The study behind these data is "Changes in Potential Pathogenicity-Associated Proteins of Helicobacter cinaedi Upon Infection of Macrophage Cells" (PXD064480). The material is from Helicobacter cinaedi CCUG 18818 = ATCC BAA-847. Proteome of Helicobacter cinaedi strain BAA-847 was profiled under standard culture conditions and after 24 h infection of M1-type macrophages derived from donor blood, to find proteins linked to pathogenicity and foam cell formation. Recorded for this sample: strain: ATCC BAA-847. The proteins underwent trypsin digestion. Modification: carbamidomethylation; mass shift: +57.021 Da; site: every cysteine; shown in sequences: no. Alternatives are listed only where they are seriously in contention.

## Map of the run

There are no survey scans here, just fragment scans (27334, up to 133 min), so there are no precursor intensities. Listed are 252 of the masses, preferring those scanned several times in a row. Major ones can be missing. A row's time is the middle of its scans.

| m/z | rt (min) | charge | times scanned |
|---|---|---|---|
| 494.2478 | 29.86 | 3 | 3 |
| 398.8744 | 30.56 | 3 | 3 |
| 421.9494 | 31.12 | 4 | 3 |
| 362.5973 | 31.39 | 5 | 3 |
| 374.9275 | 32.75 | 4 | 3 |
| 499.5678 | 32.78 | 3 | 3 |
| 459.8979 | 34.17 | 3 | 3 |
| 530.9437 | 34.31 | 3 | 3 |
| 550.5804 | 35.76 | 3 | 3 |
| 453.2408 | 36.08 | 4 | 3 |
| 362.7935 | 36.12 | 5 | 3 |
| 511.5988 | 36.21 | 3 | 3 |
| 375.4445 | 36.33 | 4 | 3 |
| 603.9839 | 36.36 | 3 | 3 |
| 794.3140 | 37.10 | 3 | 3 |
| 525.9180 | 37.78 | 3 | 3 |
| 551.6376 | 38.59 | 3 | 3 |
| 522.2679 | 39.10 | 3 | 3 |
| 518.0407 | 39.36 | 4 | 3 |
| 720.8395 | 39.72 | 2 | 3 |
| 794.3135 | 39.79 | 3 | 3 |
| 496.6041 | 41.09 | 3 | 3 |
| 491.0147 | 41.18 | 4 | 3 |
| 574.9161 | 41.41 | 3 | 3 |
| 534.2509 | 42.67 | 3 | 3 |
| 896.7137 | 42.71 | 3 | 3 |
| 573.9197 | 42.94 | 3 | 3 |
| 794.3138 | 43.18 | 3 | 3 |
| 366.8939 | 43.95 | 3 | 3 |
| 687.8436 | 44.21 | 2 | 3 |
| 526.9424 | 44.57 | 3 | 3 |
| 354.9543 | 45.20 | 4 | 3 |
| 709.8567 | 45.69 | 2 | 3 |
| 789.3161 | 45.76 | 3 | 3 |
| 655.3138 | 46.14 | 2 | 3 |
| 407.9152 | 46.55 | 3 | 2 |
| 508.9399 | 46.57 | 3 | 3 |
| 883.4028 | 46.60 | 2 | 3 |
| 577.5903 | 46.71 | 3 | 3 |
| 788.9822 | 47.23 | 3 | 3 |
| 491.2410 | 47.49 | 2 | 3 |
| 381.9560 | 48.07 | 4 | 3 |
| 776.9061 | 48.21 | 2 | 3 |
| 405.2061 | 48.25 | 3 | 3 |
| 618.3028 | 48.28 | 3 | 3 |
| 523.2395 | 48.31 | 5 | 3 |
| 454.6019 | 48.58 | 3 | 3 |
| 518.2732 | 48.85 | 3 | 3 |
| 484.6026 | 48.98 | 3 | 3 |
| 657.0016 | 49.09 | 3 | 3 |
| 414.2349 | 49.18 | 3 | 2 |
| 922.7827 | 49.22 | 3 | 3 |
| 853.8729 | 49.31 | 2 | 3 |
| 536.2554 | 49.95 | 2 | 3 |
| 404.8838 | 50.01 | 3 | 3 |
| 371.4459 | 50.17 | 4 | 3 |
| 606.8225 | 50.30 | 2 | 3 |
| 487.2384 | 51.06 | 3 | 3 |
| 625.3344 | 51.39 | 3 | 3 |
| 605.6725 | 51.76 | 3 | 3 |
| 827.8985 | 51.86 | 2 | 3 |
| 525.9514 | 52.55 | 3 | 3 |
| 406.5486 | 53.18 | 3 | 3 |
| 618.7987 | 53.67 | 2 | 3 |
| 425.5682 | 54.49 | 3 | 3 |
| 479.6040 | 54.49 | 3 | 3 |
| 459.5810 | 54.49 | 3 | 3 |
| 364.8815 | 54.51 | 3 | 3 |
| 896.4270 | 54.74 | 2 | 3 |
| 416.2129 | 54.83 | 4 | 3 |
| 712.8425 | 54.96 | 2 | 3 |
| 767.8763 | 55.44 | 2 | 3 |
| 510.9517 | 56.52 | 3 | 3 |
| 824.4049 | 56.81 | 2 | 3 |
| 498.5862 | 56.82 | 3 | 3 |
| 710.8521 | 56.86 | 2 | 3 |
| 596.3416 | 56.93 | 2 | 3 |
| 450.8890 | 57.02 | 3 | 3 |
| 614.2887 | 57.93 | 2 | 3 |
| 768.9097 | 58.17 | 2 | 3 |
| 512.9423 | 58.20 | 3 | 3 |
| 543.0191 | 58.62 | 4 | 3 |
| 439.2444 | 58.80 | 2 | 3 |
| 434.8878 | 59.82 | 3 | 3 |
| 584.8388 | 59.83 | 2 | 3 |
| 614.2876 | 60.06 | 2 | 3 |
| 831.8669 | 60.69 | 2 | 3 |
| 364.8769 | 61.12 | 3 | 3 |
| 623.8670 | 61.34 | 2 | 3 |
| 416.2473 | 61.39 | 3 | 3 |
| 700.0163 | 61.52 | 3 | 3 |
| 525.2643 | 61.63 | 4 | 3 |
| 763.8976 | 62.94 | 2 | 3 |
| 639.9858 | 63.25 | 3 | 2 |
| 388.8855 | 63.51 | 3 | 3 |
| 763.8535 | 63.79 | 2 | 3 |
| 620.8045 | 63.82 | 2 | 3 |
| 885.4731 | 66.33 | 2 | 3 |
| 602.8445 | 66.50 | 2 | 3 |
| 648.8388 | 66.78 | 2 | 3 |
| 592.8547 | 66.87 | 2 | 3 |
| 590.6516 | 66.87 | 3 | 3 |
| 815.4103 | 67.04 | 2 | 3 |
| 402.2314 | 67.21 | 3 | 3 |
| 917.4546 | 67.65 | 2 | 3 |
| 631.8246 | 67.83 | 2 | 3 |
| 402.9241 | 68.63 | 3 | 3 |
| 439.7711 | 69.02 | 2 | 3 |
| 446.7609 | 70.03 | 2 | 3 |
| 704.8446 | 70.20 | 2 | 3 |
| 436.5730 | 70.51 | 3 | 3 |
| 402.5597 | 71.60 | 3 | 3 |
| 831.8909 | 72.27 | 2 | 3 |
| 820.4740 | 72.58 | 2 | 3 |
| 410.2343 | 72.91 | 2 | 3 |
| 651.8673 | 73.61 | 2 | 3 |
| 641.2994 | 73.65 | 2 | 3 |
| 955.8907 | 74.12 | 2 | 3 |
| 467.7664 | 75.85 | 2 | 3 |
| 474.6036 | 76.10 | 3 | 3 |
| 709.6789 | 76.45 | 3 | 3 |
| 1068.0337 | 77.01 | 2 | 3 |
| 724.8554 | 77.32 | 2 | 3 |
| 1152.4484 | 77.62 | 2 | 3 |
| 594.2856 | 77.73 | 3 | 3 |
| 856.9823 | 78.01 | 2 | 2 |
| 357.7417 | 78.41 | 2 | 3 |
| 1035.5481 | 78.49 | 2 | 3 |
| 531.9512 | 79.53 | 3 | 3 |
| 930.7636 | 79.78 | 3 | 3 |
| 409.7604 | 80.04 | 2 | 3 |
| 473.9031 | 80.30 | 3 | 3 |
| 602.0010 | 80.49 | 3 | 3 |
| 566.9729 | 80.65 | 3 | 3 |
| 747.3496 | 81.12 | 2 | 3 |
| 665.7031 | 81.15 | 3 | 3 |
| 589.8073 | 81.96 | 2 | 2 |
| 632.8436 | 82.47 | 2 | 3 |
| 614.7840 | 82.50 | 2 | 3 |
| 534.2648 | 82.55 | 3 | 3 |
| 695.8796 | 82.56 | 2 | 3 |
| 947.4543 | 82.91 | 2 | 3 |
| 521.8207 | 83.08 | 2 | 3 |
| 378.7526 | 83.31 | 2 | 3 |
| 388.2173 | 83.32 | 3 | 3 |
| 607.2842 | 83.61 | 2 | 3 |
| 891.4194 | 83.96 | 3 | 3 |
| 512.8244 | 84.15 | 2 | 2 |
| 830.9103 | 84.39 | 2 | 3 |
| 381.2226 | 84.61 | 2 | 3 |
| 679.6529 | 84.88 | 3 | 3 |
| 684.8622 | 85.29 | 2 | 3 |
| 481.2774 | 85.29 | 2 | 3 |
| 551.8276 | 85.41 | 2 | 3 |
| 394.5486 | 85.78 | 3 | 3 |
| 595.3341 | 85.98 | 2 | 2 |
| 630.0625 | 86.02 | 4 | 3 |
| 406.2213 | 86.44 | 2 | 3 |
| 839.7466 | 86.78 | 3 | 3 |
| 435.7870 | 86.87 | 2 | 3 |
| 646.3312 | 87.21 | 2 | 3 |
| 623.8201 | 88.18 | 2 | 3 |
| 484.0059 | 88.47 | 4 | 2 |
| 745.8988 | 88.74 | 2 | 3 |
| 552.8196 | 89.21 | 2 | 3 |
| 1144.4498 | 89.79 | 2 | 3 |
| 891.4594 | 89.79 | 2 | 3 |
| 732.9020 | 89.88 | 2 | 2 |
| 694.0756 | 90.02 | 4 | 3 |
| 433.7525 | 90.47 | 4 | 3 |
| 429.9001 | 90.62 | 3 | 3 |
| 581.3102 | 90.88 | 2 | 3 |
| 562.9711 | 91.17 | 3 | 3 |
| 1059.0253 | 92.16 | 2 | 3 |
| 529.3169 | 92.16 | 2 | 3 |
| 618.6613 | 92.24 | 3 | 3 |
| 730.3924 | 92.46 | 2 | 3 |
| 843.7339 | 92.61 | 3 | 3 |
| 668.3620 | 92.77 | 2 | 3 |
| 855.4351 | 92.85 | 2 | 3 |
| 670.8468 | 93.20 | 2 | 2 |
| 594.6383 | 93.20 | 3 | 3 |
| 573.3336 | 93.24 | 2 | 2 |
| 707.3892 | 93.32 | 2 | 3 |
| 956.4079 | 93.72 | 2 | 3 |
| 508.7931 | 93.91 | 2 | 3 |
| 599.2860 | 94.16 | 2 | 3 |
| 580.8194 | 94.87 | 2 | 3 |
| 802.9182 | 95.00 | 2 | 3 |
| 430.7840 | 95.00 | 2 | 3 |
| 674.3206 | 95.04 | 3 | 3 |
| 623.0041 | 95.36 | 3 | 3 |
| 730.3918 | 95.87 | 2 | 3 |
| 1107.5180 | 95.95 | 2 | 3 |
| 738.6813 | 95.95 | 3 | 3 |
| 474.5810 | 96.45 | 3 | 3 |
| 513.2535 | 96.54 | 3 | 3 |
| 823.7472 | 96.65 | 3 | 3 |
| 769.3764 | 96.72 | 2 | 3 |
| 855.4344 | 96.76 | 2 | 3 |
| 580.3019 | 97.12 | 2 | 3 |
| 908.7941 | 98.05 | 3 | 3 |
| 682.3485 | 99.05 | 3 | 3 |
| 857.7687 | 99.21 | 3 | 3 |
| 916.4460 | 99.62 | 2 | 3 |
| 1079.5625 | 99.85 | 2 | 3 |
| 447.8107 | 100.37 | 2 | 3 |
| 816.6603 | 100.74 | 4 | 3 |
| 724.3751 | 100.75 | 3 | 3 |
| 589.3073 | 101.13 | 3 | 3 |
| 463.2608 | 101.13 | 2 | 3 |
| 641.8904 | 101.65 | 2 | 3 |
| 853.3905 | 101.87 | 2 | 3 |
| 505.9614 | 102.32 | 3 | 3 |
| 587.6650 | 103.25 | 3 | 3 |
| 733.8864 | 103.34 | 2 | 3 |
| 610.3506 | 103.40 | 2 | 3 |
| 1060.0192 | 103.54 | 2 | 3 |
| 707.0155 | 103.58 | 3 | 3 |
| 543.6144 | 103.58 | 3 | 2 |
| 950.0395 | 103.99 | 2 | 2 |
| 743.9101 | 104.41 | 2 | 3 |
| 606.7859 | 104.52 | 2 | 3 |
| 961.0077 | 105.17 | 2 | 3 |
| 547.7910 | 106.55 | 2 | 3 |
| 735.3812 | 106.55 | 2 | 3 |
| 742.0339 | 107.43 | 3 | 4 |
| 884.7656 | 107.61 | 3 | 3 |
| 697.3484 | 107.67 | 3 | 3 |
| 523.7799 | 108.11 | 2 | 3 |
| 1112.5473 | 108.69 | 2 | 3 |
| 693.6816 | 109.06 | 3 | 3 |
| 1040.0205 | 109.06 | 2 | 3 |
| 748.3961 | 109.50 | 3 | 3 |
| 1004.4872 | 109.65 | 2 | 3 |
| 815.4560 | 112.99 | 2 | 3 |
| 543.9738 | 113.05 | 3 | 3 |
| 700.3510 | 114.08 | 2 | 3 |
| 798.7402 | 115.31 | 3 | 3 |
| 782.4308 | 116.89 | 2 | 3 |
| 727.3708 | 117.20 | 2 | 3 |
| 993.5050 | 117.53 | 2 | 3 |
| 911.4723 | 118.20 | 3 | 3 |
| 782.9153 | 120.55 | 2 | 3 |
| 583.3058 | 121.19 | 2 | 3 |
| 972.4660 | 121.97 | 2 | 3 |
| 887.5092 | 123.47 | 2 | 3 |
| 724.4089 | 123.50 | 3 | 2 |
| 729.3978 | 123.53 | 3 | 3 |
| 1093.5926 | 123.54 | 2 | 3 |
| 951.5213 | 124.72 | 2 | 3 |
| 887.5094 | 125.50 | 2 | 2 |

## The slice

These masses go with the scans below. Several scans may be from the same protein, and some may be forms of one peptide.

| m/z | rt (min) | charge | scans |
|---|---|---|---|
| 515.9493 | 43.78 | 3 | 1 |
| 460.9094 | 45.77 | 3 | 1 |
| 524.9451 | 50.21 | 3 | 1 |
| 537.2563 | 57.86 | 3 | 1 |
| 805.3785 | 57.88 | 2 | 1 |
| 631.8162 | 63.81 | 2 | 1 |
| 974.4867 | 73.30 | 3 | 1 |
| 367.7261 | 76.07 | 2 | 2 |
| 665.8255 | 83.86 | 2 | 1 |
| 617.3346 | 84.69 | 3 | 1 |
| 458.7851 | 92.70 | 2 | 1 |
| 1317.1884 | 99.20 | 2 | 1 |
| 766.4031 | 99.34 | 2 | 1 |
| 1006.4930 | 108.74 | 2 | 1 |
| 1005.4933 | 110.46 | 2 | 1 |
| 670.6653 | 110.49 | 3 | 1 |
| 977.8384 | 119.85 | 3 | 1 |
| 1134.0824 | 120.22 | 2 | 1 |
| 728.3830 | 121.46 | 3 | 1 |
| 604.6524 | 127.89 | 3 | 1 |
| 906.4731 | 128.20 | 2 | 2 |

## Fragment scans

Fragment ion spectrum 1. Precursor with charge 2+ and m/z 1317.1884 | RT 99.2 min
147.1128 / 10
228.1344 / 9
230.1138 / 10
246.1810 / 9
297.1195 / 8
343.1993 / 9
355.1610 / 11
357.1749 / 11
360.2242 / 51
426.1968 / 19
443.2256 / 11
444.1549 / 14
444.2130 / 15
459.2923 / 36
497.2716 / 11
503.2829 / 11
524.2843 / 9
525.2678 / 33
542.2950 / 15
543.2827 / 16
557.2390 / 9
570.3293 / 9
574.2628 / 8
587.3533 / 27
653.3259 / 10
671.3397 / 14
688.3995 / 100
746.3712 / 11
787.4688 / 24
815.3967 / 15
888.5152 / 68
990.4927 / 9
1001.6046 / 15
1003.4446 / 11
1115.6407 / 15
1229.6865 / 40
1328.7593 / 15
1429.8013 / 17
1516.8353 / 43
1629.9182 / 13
ID: not identified

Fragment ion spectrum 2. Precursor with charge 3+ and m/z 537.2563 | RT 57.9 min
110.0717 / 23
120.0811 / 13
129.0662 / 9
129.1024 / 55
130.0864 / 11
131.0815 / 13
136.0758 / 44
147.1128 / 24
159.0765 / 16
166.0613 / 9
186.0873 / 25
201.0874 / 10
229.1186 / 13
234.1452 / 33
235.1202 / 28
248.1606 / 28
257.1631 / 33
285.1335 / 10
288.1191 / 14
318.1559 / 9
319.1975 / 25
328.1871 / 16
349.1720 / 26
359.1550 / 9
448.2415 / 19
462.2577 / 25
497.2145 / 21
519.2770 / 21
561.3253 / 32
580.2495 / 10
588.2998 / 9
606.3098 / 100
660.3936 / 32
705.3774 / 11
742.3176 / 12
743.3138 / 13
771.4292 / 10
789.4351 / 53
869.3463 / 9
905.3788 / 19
ID: GSTPHFDYVSAEATK
Conf.: confident
Labelled peaks: 110.0717 -> imm(H); 120.0811 -> imm(F); 129.1024 -> y1-H2O; 130.0864 -> y1-NH3; 131.0815 -> int(SA-CO); 136.0758 -> imm(Y); 147.1128 -> y1; 159.0765 -> int(SA); 201.0874 -> int(AE); 235.1202 -> int(PH); 248.1606 -> y2; 285.1335 -> int(HF); 288.1191 -> int(SAE); 319.1975 -> y3; 359.1550 -> int(SAEA); 448.2415 -> y4; 497.2145 -> int(PHFD); 519.2770 -> y5; 588.2998 -> y6-H2O; 606.3098 -> y6; 705.3774 -> y7; 742.3176 -> b7; 905.3788 -> b8
Probably co-isolated: AGGVEVVIDSK, 2+, precursor 537.30. Ions: 129.0662 -> b2; 186.0873 -> b3; 234.1452 -> y2; 349.1720 -> y3; 462.2577 -> y4; 561.3253 -> y5; 660.3936 -> y6; 789.4351 -> y7

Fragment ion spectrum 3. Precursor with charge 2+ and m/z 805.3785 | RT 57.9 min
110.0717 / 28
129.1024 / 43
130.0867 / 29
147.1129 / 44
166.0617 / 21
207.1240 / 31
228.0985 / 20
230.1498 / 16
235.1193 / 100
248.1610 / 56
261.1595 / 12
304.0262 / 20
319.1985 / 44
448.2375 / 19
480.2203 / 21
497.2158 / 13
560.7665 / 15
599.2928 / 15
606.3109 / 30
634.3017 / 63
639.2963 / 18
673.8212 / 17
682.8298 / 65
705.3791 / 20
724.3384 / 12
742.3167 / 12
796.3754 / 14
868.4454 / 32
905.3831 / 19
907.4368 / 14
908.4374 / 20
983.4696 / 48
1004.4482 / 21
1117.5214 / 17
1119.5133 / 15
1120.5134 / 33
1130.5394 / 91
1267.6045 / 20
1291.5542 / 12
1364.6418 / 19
Same neutral mass as scan 2, in a different charge state and at about the same time. The peaks in common include that scan's b7, b8, y1, y2, y3, y4, y6 and y7.
ID: GSTPHFDYVSAEATK
Conf.: confident
Labelled peaks: 110.0717 -> imm(H); 129.1024 -> y1-H2O; 130.0867 -> y1-NH3; 147.1129 -> y1; 207.1240 -> int(PH-CO); 228.0985 -> b3-H2O; 230.1498 -> y2-H2O; 235.1193 -> int(PH); 248.1610 -> y2; 319.1985 -> y3; 448.2375 -> y4; 480.2203 -> b5; 497.2158 -> int(PHFD); 606.3109 -> y6; 634.3017 -> y11^2+; 673.8212 -> y12-H2O^2+; 682.8298 -> y12^2+; 705.3791 -> y7; 742.3167 -> b7; 796.3754 -> prec-H2O^2+; 868.4454 -> y8; 905.3831 -> b8; 983.4696 -> y9; 1004.4482 -> b9; 1130.5394 -> y10; 1267.6045 -> y11; 1291.5542 -> b12; 1364.6418 -> y12

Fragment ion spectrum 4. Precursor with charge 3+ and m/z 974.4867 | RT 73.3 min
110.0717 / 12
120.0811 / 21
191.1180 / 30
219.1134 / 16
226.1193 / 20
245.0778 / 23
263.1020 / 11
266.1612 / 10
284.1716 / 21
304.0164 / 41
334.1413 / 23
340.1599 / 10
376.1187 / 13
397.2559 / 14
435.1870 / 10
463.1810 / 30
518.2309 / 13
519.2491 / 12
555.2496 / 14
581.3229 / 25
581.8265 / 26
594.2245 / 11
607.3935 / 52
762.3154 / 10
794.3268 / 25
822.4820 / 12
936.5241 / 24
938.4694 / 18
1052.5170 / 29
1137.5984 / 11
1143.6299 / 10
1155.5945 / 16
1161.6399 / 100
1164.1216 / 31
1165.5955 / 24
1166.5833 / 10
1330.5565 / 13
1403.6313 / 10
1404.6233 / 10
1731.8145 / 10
ID: not identified

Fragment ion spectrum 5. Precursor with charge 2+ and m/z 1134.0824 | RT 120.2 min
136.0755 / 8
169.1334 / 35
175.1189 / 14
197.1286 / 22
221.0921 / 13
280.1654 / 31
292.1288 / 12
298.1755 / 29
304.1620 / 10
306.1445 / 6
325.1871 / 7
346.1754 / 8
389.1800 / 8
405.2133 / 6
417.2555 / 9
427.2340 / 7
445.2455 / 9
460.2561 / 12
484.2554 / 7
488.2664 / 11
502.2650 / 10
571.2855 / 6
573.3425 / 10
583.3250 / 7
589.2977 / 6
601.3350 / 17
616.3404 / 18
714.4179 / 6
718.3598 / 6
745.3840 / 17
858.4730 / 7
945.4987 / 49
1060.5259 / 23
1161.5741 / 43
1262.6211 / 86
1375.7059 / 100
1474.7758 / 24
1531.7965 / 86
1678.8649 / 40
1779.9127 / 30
ID: YGAPVTFGVLTTDSIEQAIER
Conf.: confident
Labelled peaks: 136.0755 -> imm(Y); 169.1334 -> int(PV-CO); 175.1189 -> y1; 197.1286 -> int(PV); 221.0921 -> b2; 280.1654 -> int(PVT-H2O); 292.1288 -> b3; 298.1755 -> int(PVT); 304.1620 -> y2; 306.1445 -> int(TFG); 325.1871 -> int(GAPV); 389.1800 -> b4; 405.2133 -> int(VTFG); 445.2455 -> int(PVTF); 502.2650 -> int(PVTFG); 571.2855 -> b6-H2O; 589.2977 -> b6; 601.3350 -> int(PVTFGV); 616.3404 -> y5; 718.3598 -> b7-H2O; 745.3840 -> y6; 858.4730 -> y7; 945.4987 -> y8; 1060.5259 -> y9; 1161.5741 -> y10; 1262.6211 -> y11; 1375.7059 -> y12; 1474.7758 -> y13; 1531.7965 -> y14; 1678.8649 -> y15

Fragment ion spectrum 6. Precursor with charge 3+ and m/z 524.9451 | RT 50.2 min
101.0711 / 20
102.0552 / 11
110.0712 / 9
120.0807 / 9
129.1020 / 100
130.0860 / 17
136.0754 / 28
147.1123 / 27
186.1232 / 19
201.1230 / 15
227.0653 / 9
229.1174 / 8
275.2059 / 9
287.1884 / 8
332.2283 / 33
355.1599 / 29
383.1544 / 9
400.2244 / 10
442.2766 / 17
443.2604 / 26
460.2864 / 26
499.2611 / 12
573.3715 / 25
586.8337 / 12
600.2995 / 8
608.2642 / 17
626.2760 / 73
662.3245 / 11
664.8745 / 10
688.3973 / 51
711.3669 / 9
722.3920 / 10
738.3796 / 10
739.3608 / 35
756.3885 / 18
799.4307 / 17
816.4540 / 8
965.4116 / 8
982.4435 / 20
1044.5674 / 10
ID: not identified

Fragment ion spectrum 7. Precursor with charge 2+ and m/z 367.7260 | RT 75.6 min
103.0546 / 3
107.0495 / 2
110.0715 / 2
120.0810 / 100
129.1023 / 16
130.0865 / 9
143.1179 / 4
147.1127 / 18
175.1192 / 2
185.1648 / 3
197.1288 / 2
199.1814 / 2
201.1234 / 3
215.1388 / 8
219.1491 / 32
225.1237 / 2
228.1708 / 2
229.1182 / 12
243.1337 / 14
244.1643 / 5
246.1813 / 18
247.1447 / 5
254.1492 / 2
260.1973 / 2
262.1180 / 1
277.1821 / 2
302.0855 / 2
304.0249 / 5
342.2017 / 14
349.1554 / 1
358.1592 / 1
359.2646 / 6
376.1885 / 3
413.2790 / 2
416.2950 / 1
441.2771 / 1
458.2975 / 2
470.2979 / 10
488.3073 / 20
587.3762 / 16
ID: not identified

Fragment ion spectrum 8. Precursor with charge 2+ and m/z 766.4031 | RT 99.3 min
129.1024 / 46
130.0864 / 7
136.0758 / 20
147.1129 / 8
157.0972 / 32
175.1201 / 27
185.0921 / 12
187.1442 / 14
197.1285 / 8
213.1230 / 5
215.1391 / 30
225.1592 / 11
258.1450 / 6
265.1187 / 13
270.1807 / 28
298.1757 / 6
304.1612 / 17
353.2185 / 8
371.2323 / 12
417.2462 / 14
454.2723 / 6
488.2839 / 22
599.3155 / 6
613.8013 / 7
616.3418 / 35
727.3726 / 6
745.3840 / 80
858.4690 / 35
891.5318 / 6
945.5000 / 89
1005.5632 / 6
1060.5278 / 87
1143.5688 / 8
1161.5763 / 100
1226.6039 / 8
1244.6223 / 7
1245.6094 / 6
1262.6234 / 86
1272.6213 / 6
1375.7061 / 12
Compared with scan 5, this peptide measures about 735.36 Da lighter. Shared peaks include scan 5's y5, y6, y7, y8, y9, y10, y11 and y12.
ID: GVLTTDSIEQAIER
Conf.: confident
Labelled peaks: 129.1024 -> a2; 157.0972 -> b2; 175.1201 -> y1; 187.1442 -> int(LT-CO); 197.1285 -> int(LT-H2O); 215.1391 -> int(LT); 270.1807 -> b3; 304.1612 -> y2; 353.2185 -> b4-H2O; 371.2323 -> b4; 417.2462 -> y3; 488.2839 -> y4; 599.3155 -> y5-NH3; 616.3418 -> y5; 727.3726 -> y6-H2O; 745.3840 -> y6; 858.4690 -> y7; 945.5000 -> y8; 1060.5278 -> y9; 1143.5688 -> y10-H2O; 1161.5763 -> y10; 1244.6223 -> y11-H2O; 1262.6234 -> y11; 1375.7061 -> y12

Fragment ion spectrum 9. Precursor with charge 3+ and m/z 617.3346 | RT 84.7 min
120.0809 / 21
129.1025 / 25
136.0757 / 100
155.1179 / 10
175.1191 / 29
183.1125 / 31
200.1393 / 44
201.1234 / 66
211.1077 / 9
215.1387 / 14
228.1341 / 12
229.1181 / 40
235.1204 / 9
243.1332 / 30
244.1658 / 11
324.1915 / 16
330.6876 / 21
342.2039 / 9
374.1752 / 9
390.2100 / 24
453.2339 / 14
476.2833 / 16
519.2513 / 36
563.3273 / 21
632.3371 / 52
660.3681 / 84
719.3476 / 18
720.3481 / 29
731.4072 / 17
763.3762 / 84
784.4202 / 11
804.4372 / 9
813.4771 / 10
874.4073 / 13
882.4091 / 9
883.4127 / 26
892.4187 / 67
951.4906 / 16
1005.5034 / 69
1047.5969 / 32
ID: NLFNQSVPHTLIQNPK
Conf.: fairly confident
Labelled peaks: 120.0809 -> imm(F); 129.1025 -> y1-H2O; 200.1393 -> a2; 211.1077 -> b2-NH3; 228.1341 -> b2; 235.1204 -> y4-NH3^2+; 244.1658 -> y2; 813.4771 -> y7; 1047.5969 -> y9

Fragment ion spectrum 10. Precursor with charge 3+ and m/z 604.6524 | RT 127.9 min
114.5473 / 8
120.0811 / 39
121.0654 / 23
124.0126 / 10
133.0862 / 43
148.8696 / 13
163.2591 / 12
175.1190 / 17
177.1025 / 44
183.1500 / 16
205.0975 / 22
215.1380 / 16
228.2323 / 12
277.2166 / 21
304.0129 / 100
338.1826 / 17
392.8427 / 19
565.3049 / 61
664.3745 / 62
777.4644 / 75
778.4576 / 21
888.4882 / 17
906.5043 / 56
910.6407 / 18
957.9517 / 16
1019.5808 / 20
ID: GFESMAGLIELVNLYR
Conf.: confident
Labelled peaks: 120.0811 -> imm(F); 175.1190 -> y1; 177.1025 -> a2; 205.0975 -> b2; 338.1826 -> y2; 565.3049 -> y4; 664.3745 -> y5; 777.4644 -> y6; 888.4882 -> y7-H2O; 906.5043 -> y7; 1019.5808 -> y8

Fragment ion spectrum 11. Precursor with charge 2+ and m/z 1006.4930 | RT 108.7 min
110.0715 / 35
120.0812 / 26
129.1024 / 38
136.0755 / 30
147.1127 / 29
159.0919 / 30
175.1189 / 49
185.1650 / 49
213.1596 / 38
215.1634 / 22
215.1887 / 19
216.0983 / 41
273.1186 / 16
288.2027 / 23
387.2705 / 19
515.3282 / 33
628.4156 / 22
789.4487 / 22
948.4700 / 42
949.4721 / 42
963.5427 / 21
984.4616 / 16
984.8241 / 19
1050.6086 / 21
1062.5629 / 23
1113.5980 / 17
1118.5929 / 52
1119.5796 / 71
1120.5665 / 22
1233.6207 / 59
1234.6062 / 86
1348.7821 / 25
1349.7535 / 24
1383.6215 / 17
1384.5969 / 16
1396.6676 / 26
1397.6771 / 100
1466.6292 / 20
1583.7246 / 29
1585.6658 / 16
ID: VLSQGEYDGICCLGAVIR at M+2
Conf.: fairly confident
Labelled peaks: 136.0755 -> imm(Y); 175.1189 -> y1; 185.1650 -> a2; 213.1596 -> b2; 273.1186 -> int(SQG); 288.2027 -> y2; 387.2705 -> y3; 515.3282 -> y5; 628.4156 -> y6; 948.4700 -> y8; 949.4721 -> y8 isotope; 1118.5929 -> y10; 1233.6207 -> y11; 1396.6676 -> y12; 1397.6771 -> y12 isotope

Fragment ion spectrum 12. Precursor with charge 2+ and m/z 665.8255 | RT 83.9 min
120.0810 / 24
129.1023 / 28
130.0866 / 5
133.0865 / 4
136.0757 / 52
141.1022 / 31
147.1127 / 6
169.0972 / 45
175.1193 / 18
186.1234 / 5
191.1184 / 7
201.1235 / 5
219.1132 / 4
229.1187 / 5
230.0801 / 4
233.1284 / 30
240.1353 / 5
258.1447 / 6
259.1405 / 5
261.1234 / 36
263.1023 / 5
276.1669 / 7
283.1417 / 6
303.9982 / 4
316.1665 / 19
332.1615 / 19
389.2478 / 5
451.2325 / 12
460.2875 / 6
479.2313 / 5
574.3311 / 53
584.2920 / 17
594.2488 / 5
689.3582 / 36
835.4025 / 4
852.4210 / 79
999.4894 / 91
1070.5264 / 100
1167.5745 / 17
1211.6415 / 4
ID: YPAFYDNAITR
Conf.: confident
Labelled peaks: 120.0810 -> imm(F); 136.0757 -> imm(Y); 141.1022 -> int(PA-CO); 169.0972 -> int(PA); 175.1193 -> y1; 191.1184 -> int(AF-CO); 219.1132 -> int(AF); 233.1284 -> a2; 259.1405 -> y2-NH3; 261.1234 -> b2; 276.1669 -> y2; 316.1665 -> int(PAF); 332.1615 -> b3; 389.2478 -> y3; 451.2325 -> a4; 460.2875 -> y4; 479.2313 -> b4; 574.3311 -> y5; 584.2920 -> y10^2+; 689.3582 -> y6; 835.4025 -> y7-NH3; 852.4210 -> y7; 999.4894 -> y8; 1070.5264 -> y9; 1167.5745 -> y10

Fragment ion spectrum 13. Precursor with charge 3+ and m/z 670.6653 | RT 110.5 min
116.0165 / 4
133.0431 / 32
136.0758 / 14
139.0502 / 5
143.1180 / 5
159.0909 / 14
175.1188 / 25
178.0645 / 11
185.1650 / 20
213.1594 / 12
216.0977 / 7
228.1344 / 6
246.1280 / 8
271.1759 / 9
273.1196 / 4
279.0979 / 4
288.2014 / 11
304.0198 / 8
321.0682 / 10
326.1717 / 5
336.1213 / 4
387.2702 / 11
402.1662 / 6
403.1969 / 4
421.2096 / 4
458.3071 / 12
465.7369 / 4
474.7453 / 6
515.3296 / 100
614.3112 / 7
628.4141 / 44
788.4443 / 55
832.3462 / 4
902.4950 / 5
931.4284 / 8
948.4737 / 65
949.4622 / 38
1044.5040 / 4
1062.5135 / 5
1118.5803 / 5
ID: VLSQGEYDGICCLGAVIR
Conf.: confident
Labelled peaks: 133.0431 -> imm(C(cam)); 136.0758 -> imm(Y); 175.1188 -> y1; 185.1650 -> a2; 213.1594 -> b2; 216.0977 -> int(SQ); 228.1344 -> int(GAV); 271.1759 -> y2-NH3; 273.1196 -> int(SQG); 279.0979 -> int(YD); 288.2014 -> y2; 321.0682 -> int(CC); 336.1213 -> int(YDG); 387.2702 -> y3; 458.3071 -> y4; 474.7453 -> y8^2+; 515.3296 -> y5; 614.3112 -> b6; 628.4141 -> y6; 788.4443 -> y7; 948.4737 -> y8; 1044.5040 -> b10-H2O; 1062.5135 -> b10; 1118.5803 -> y10

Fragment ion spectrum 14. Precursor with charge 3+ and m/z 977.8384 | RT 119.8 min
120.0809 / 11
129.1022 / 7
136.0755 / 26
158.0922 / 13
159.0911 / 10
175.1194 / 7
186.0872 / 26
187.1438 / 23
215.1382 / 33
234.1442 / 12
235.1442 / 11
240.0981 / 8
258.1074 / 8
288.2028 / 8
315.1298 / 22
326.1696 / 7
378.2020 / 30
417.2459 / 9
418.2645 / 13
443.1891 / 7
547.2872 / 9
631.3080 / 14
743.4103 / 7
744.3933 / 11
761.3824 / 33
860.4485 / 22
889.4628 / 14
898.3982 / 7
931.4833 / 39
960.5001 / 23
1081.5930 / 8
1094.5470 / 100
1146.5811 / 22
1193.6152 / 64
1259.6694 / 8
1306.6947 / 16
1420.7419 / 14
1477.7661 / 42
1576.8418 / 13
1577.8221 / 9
ID: none found
Seems to contain ions of: TLYVGNLVYAVTQDELR, 2+, precursor 977.52. Ions: 175.1194 -> y1; 215.1382 -> b2; 288.2028 -> y2; 378.2020 -> b3; 417.2459 -> y3; 761.3824 -> y6; 860.4485 -> y7; 931.4833 -> y8; 1094.5470 -> y9; 1193.6152 -> y10; 1306.6947 -> y11; 1420.7419 -> y12; 1477.7661 -> y13; 1576.8418 -> y14

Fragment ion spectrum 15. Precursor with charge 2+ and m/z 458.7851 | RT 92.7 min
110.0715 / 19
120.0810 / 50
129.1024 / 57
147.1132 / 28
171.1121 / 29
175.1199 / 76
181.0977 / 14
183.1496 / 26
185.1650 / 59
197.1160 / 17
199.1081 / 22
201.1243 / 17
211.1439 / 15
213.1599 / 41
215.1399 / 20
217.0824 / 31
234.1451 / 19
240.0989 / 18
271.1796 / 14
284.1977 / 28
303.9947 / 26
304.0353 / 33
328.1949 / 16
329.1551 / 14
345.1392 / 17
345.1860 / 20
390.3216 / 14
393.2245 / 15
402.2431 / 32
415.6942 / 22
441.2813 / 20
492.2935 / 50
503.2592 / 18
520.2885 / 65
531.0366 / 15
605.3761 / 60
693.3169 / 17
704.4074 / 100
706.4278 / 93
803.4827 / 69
ID: LVALPFTR
Conf.: confident
Labelled peaks: 120.0810 -> imm(F); 171.1121 -> int(VA); 175.1199 -> y1; 183.1496 -> int(LP-CO); 185.1650 -> a2; 211.1439 -> int(LP); 213.1599 -> b2; 284.1977 -> b3; 402.2431 -> y7^2+; 503.2592 -> y4-NH3; 520.2885 -> y4; 704.4074 -> y6; 803.4827 -> y7

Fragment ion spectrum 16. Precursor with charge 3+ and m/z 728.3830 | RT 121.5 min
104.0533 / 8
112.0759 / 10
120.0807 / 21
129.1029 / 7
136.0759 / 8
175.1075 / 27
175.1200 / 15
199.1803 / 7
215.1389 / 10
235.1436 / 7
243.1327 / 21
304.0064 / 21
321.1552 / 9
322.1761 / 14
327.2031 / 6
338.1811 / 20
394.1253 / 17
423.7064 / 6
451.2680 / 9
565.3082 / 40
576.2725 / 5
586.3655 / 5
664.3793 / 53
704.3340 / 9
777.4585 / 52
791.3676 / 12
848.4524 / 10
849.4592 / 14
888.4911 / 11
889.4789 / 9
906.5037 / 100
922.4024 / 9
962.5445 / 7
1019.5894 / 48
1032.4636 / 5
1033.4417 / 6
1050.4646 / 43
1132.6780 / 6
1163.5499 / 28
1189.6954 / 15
ID: AGNKGFESMAGLIELVNLYR at M+1
Conf.: confident
Labelled peaks: 104.0533 -> imm(M); 120.0807 -> imm(F); 136.0759 -> imm(Y); 175.1200 -> y1; 215.1389 -> int(IE-CO); 243.1327 -> int(IE); 321.1552 -> y2-NH3; 327.2031 -> int(LVN); 338.1811 -> y2; 451.2680 -> y3; 565.3082 -> y4; 664.3793 -> y5; 704.3340 -> b7; 777.4585 -> y6; 791.3676 -> b8; 888.4911 -> y7-H2O; 889.4789 -> y7-NH3; 906.5037 -> y7; 922.4024 -> b9; 1019.5894 -> y8; 1032.4636 -> b11-H2O; 1033.4417 -> b11-NH3; 1050.4646 -> b11; 1132.6780 -> y9; 1163.5499 -> b12; 1189.6954 -> y10

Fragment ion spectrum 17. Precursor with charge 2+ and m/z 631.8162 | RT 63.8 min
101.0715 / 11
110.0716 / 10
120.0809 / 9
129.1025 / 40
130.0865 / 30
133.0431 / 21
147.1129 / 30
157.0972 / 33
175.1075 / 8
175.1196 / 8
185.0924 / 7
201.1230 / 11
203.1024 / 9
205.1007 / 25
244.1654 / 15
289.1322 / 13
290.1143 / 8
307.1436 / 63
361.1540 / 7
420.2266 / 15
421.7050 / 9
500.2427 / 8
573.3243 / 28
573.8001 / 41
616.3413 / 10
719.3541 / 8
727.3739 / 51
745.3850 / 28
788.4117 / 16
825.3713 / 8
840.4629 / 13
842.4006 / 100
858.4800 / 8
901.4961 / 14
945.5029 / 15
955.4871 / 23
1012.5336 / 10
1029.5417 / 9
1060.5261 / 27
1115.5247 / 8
Against scan 8, the neutral mass is about 269.17 Da lighter. Shared peaks include that scan's y1, y5, y6, y7, y8 and y9.
ID: TTDSIEQAIER
Conf.: confident
Labelled peaks: 101.0715 -> imm(Q); 175.1075 -> a2; 175.1196 -> y1; 185.0924 -> b2-H2O; 203.1024 -> b2; 500.2427 -> b5-H2O; 616.3413 -> y5; 727.3739 -> y6-H2O; 745.3850 -> y6; 840.4629 -> y7-H2O; 858.4800 -> y7; 945.5029 -> y8; 1060.5261 -> y9

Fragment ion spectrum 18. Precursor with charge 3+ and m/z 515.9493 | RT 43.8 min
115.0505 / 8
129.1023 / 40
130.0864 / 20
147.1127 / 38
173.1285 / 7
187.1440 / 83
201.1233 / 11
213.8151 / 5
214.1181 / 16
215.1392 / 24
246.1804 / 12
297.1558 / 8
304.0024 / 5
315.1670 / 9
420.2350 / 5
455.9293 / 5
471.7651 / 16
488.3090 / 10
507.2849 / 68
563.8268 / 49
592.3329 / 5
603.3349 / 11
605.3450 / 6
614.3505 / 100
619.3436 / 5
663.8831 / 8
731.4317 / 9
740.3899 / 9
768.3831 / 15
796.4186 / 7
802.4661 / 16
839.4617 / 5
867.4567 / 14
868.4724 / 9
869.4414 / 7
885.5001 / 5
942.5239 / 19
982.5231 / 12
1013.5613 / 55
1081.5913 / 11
ID: NVIEGKLQLMGSEK
Conf.: tentative
Labelled peaks: 129.1023 -> y1-H2O; 130.0864 -> y1-NH3; 147.1127 -> y1; 214.1181 -> b2; 563.8268 -> b10^2+; 592.3329 -> b11^2+

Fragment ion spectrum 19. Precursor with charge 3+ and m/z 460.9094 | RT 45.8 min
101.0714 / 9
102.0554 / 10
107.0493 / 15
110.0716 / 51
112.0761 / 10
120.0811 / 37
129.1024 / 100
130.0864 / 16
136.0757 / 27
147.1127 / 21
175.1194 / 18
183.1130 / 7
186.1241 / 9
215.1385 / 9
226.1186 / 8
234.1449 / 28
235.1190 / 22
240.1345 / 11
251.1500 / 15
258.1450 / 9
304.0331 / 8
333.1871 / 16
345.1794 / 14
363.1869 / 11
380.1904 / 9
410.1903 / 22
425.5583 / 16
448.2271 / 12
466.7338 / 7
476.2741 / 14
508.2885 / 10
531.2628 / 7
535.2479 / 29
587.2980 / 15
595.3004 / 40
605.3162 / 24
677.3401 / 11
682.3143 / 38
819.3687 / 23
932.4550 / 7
ID: NPHLSQVEIESK
Conf.: confident
Labelled peaks: 101.0714 -> imm(Q); 102.0554 -> imm(E); 110.0716 -> imm(H); 129.1024 -> y1-H2O; 130.0864 -> y1-NH3; 147.1127 -> y1; 234.1449 -> y2; 345.1794 -> y3-H2O; 363.1869 -> y3; 380.1904 -> b7-NH3^2+; 476.2741 -> y4; 531.2628 -> b5-H2O; 587.2980 -> y5-H2O; 605.3162 -> y5; 677.3401 -> b6

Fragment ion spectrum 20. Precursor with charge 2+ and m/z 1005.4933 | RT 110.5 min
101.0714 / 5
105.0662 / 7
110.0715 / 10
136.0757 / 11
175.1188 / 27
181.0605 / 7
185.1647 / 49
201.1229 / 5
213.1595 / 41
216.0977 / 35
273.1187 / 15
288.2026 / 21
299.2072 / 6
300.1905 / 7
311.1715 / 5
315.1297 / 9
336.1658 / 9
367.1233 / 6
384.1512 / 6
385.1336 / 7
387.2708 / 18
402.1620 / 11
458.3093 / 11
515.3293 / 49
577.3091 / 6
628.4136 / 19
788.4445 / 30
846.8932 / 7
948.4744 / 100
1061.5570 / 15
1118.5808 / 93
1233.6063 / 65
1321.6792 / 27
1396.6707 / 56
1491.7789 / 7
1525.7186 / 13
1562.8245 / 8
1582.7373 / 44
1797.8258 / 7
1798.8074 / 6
Same neutral mass as scan 13, at another charge and at about the same time. The peaks in common include scan 13's y2, y3, y4, y5, y6, y7, y8 and y10.
ID: VLSQGEYDGICCLGAVIR
Conf.: confident
Labelled peaks: 101.0714 -> imm(Q); 136.0757 -> imm(Y); 175.1188 -> y1; 185.1647 -> a2; 201.1229 -> int(LS); 213.1595 -> b2; 216.0977 -> int(SQ); 273.1187 -> int(SQG); 288.2026 -> y2; 300.1905 -> b3; 315.1297 -> int(QGE); 387.2708 -> y3; 402.1620 -> int(SQGE); 458.3093 -> y4; 515.3293 -> y5; 628.4136 -> y6; 788.4445 -> y7; 846.8932 -> y15-H2O^2+; 948.4744 -> y8; 1061.5570 -> y9; 1118.5808 -> y10; 1233.6063 -> y11; 1396.6707 -> y12; 1525.7186 -> y13; 1582.7373 -> y14; 1797.8258 -> y16

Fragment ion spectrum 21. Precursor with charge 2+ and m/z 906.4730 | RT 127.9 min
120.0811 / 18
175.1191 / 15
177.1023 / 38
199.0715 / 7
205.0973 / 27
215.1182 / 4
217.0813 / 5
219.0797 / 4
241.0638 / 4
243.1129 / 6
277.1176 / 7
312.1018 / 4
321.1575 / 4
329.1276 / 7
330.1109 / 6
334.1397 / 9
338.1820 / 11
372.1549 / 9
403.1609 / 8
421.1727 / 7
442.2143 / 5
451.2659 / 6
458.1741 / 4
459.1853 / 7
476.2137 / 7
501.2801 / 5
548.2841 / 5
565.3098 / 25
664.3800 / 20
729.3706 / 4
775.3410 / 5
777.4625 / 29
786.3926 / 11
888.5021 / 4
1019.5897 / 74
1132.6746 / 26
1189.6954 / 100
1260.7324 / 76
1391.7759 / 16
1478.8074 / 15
The same neutral mass as scan 10, in a different charge state and at about the same time. Recurring here: that scan's b2, y1, y2, y4, y5, y6 and y8.
ID: GFESMAGLIELVNLYR
Conf.: confident
Labelled peaks: 120.0811 -> imm(F); 175.1191 -> y1; 177.1023 -> a2; 199.0715 -> int(ES-H2O); 205.0973 -> b2; 217.0813 -> int(ES); 219.0797 -> int(SM); 277.1176 -> int(FE); 321.1575 -> y2-NH3; 334.1397 -> b3; 338.1820 -> y2; 403.1609 -> b4-H2O; 421.1727 -> b4; 451.2659 -> y3; 548.2841 -> y4-NH3; 565.3098 -> y4; 664.3800 -> y5; 775.3410 -> b8-H2O; 777.4625 -> y6; 888.5021 -> y7-H2O; 1019.5897 -> y8; 1132.6746 -> y9; 1189.6954 -> y10; 1260.7324 -> y11; 1391.7759 -> y12; 1478.8074 -> y13

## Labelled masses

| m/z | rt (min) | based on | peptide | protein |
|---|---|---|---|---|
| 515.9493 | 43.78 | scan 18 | NVIEGKLQLMGSEK (uncertain) | ribH, if the peptide is right |
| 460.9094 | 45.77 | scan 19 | NPHLSQVEIESK | Agmatine deiminase (A0AAI8MMJ6) |
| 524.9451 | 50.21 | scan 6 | unknown | - |
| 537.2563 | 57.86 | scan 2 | GSTPHFDYVSAEATK | ribH |
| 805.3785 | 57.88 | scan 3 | GSTPHFDYVSAEATK | ribH |
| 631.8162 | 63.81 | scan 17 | TTDSIEQAIER | ribH |
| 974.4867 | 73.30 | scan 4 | unknown | - |
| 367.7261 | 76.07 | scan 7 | unknown | - |
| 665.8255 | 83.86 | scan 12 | YPAFYDNAITR | Agmatine deiminase (A0AAI8MMJ6) |
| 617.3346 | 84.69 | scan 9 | NLFNQSVPHTLIQNPK | Agmatine deiminase (A0AAI8MMJ6) |
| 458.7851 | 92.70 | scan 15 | LVALPFTR | Agmatine deiminase (A0AAI8MMJ6) |
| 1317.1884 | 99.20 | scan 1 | unknown | - |
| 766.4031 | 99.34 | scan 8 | GVLTTDSIEQAIER | ribH |
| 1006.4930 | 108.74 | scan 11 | VLSQGEYDGICCLGAVIR at M+2 | ribH |
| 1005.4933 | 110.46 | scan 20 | VLSQGEYDGICCLGAVIR | ribH |
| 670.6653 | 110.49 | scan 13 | VLSQGEYDGICCLGAVIR | ribH |
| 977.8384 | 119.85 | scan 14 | unknown | - |
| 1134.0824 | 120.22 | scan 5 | YGAPVTFGVLTTDSIEQAIER | ribH |
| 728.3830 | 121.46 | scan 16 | AGNKGFESMAGLIELVNLYR at M+1 | ribH |
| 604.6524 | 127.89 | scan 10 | GFESMAGLIELVNLYR | ribH |
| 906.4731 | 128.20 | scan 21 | GFESMAGLIELVNLYR | ribH |

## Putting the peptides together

- Scans 2, 3, 5, 8, 10, 11, 13, 16, 17, 20 and 21: 7 peptides of 6,7-dimethyl-8-ribityllumazine synthase (ribH, A0AAI8MMR0). These scans cover residues 67-99, 108-128 and 133-152 of its 156 residues. Scan 18 may belong here too.
- Scans 9, 12, 15 and 19: 4 peptides of Agmatine deiminase (HCBAA847_1033, A0AAI8MMJ6). These scans cover residues 101-116, 193-203, 244-255 and 330-337 of its 414 residues.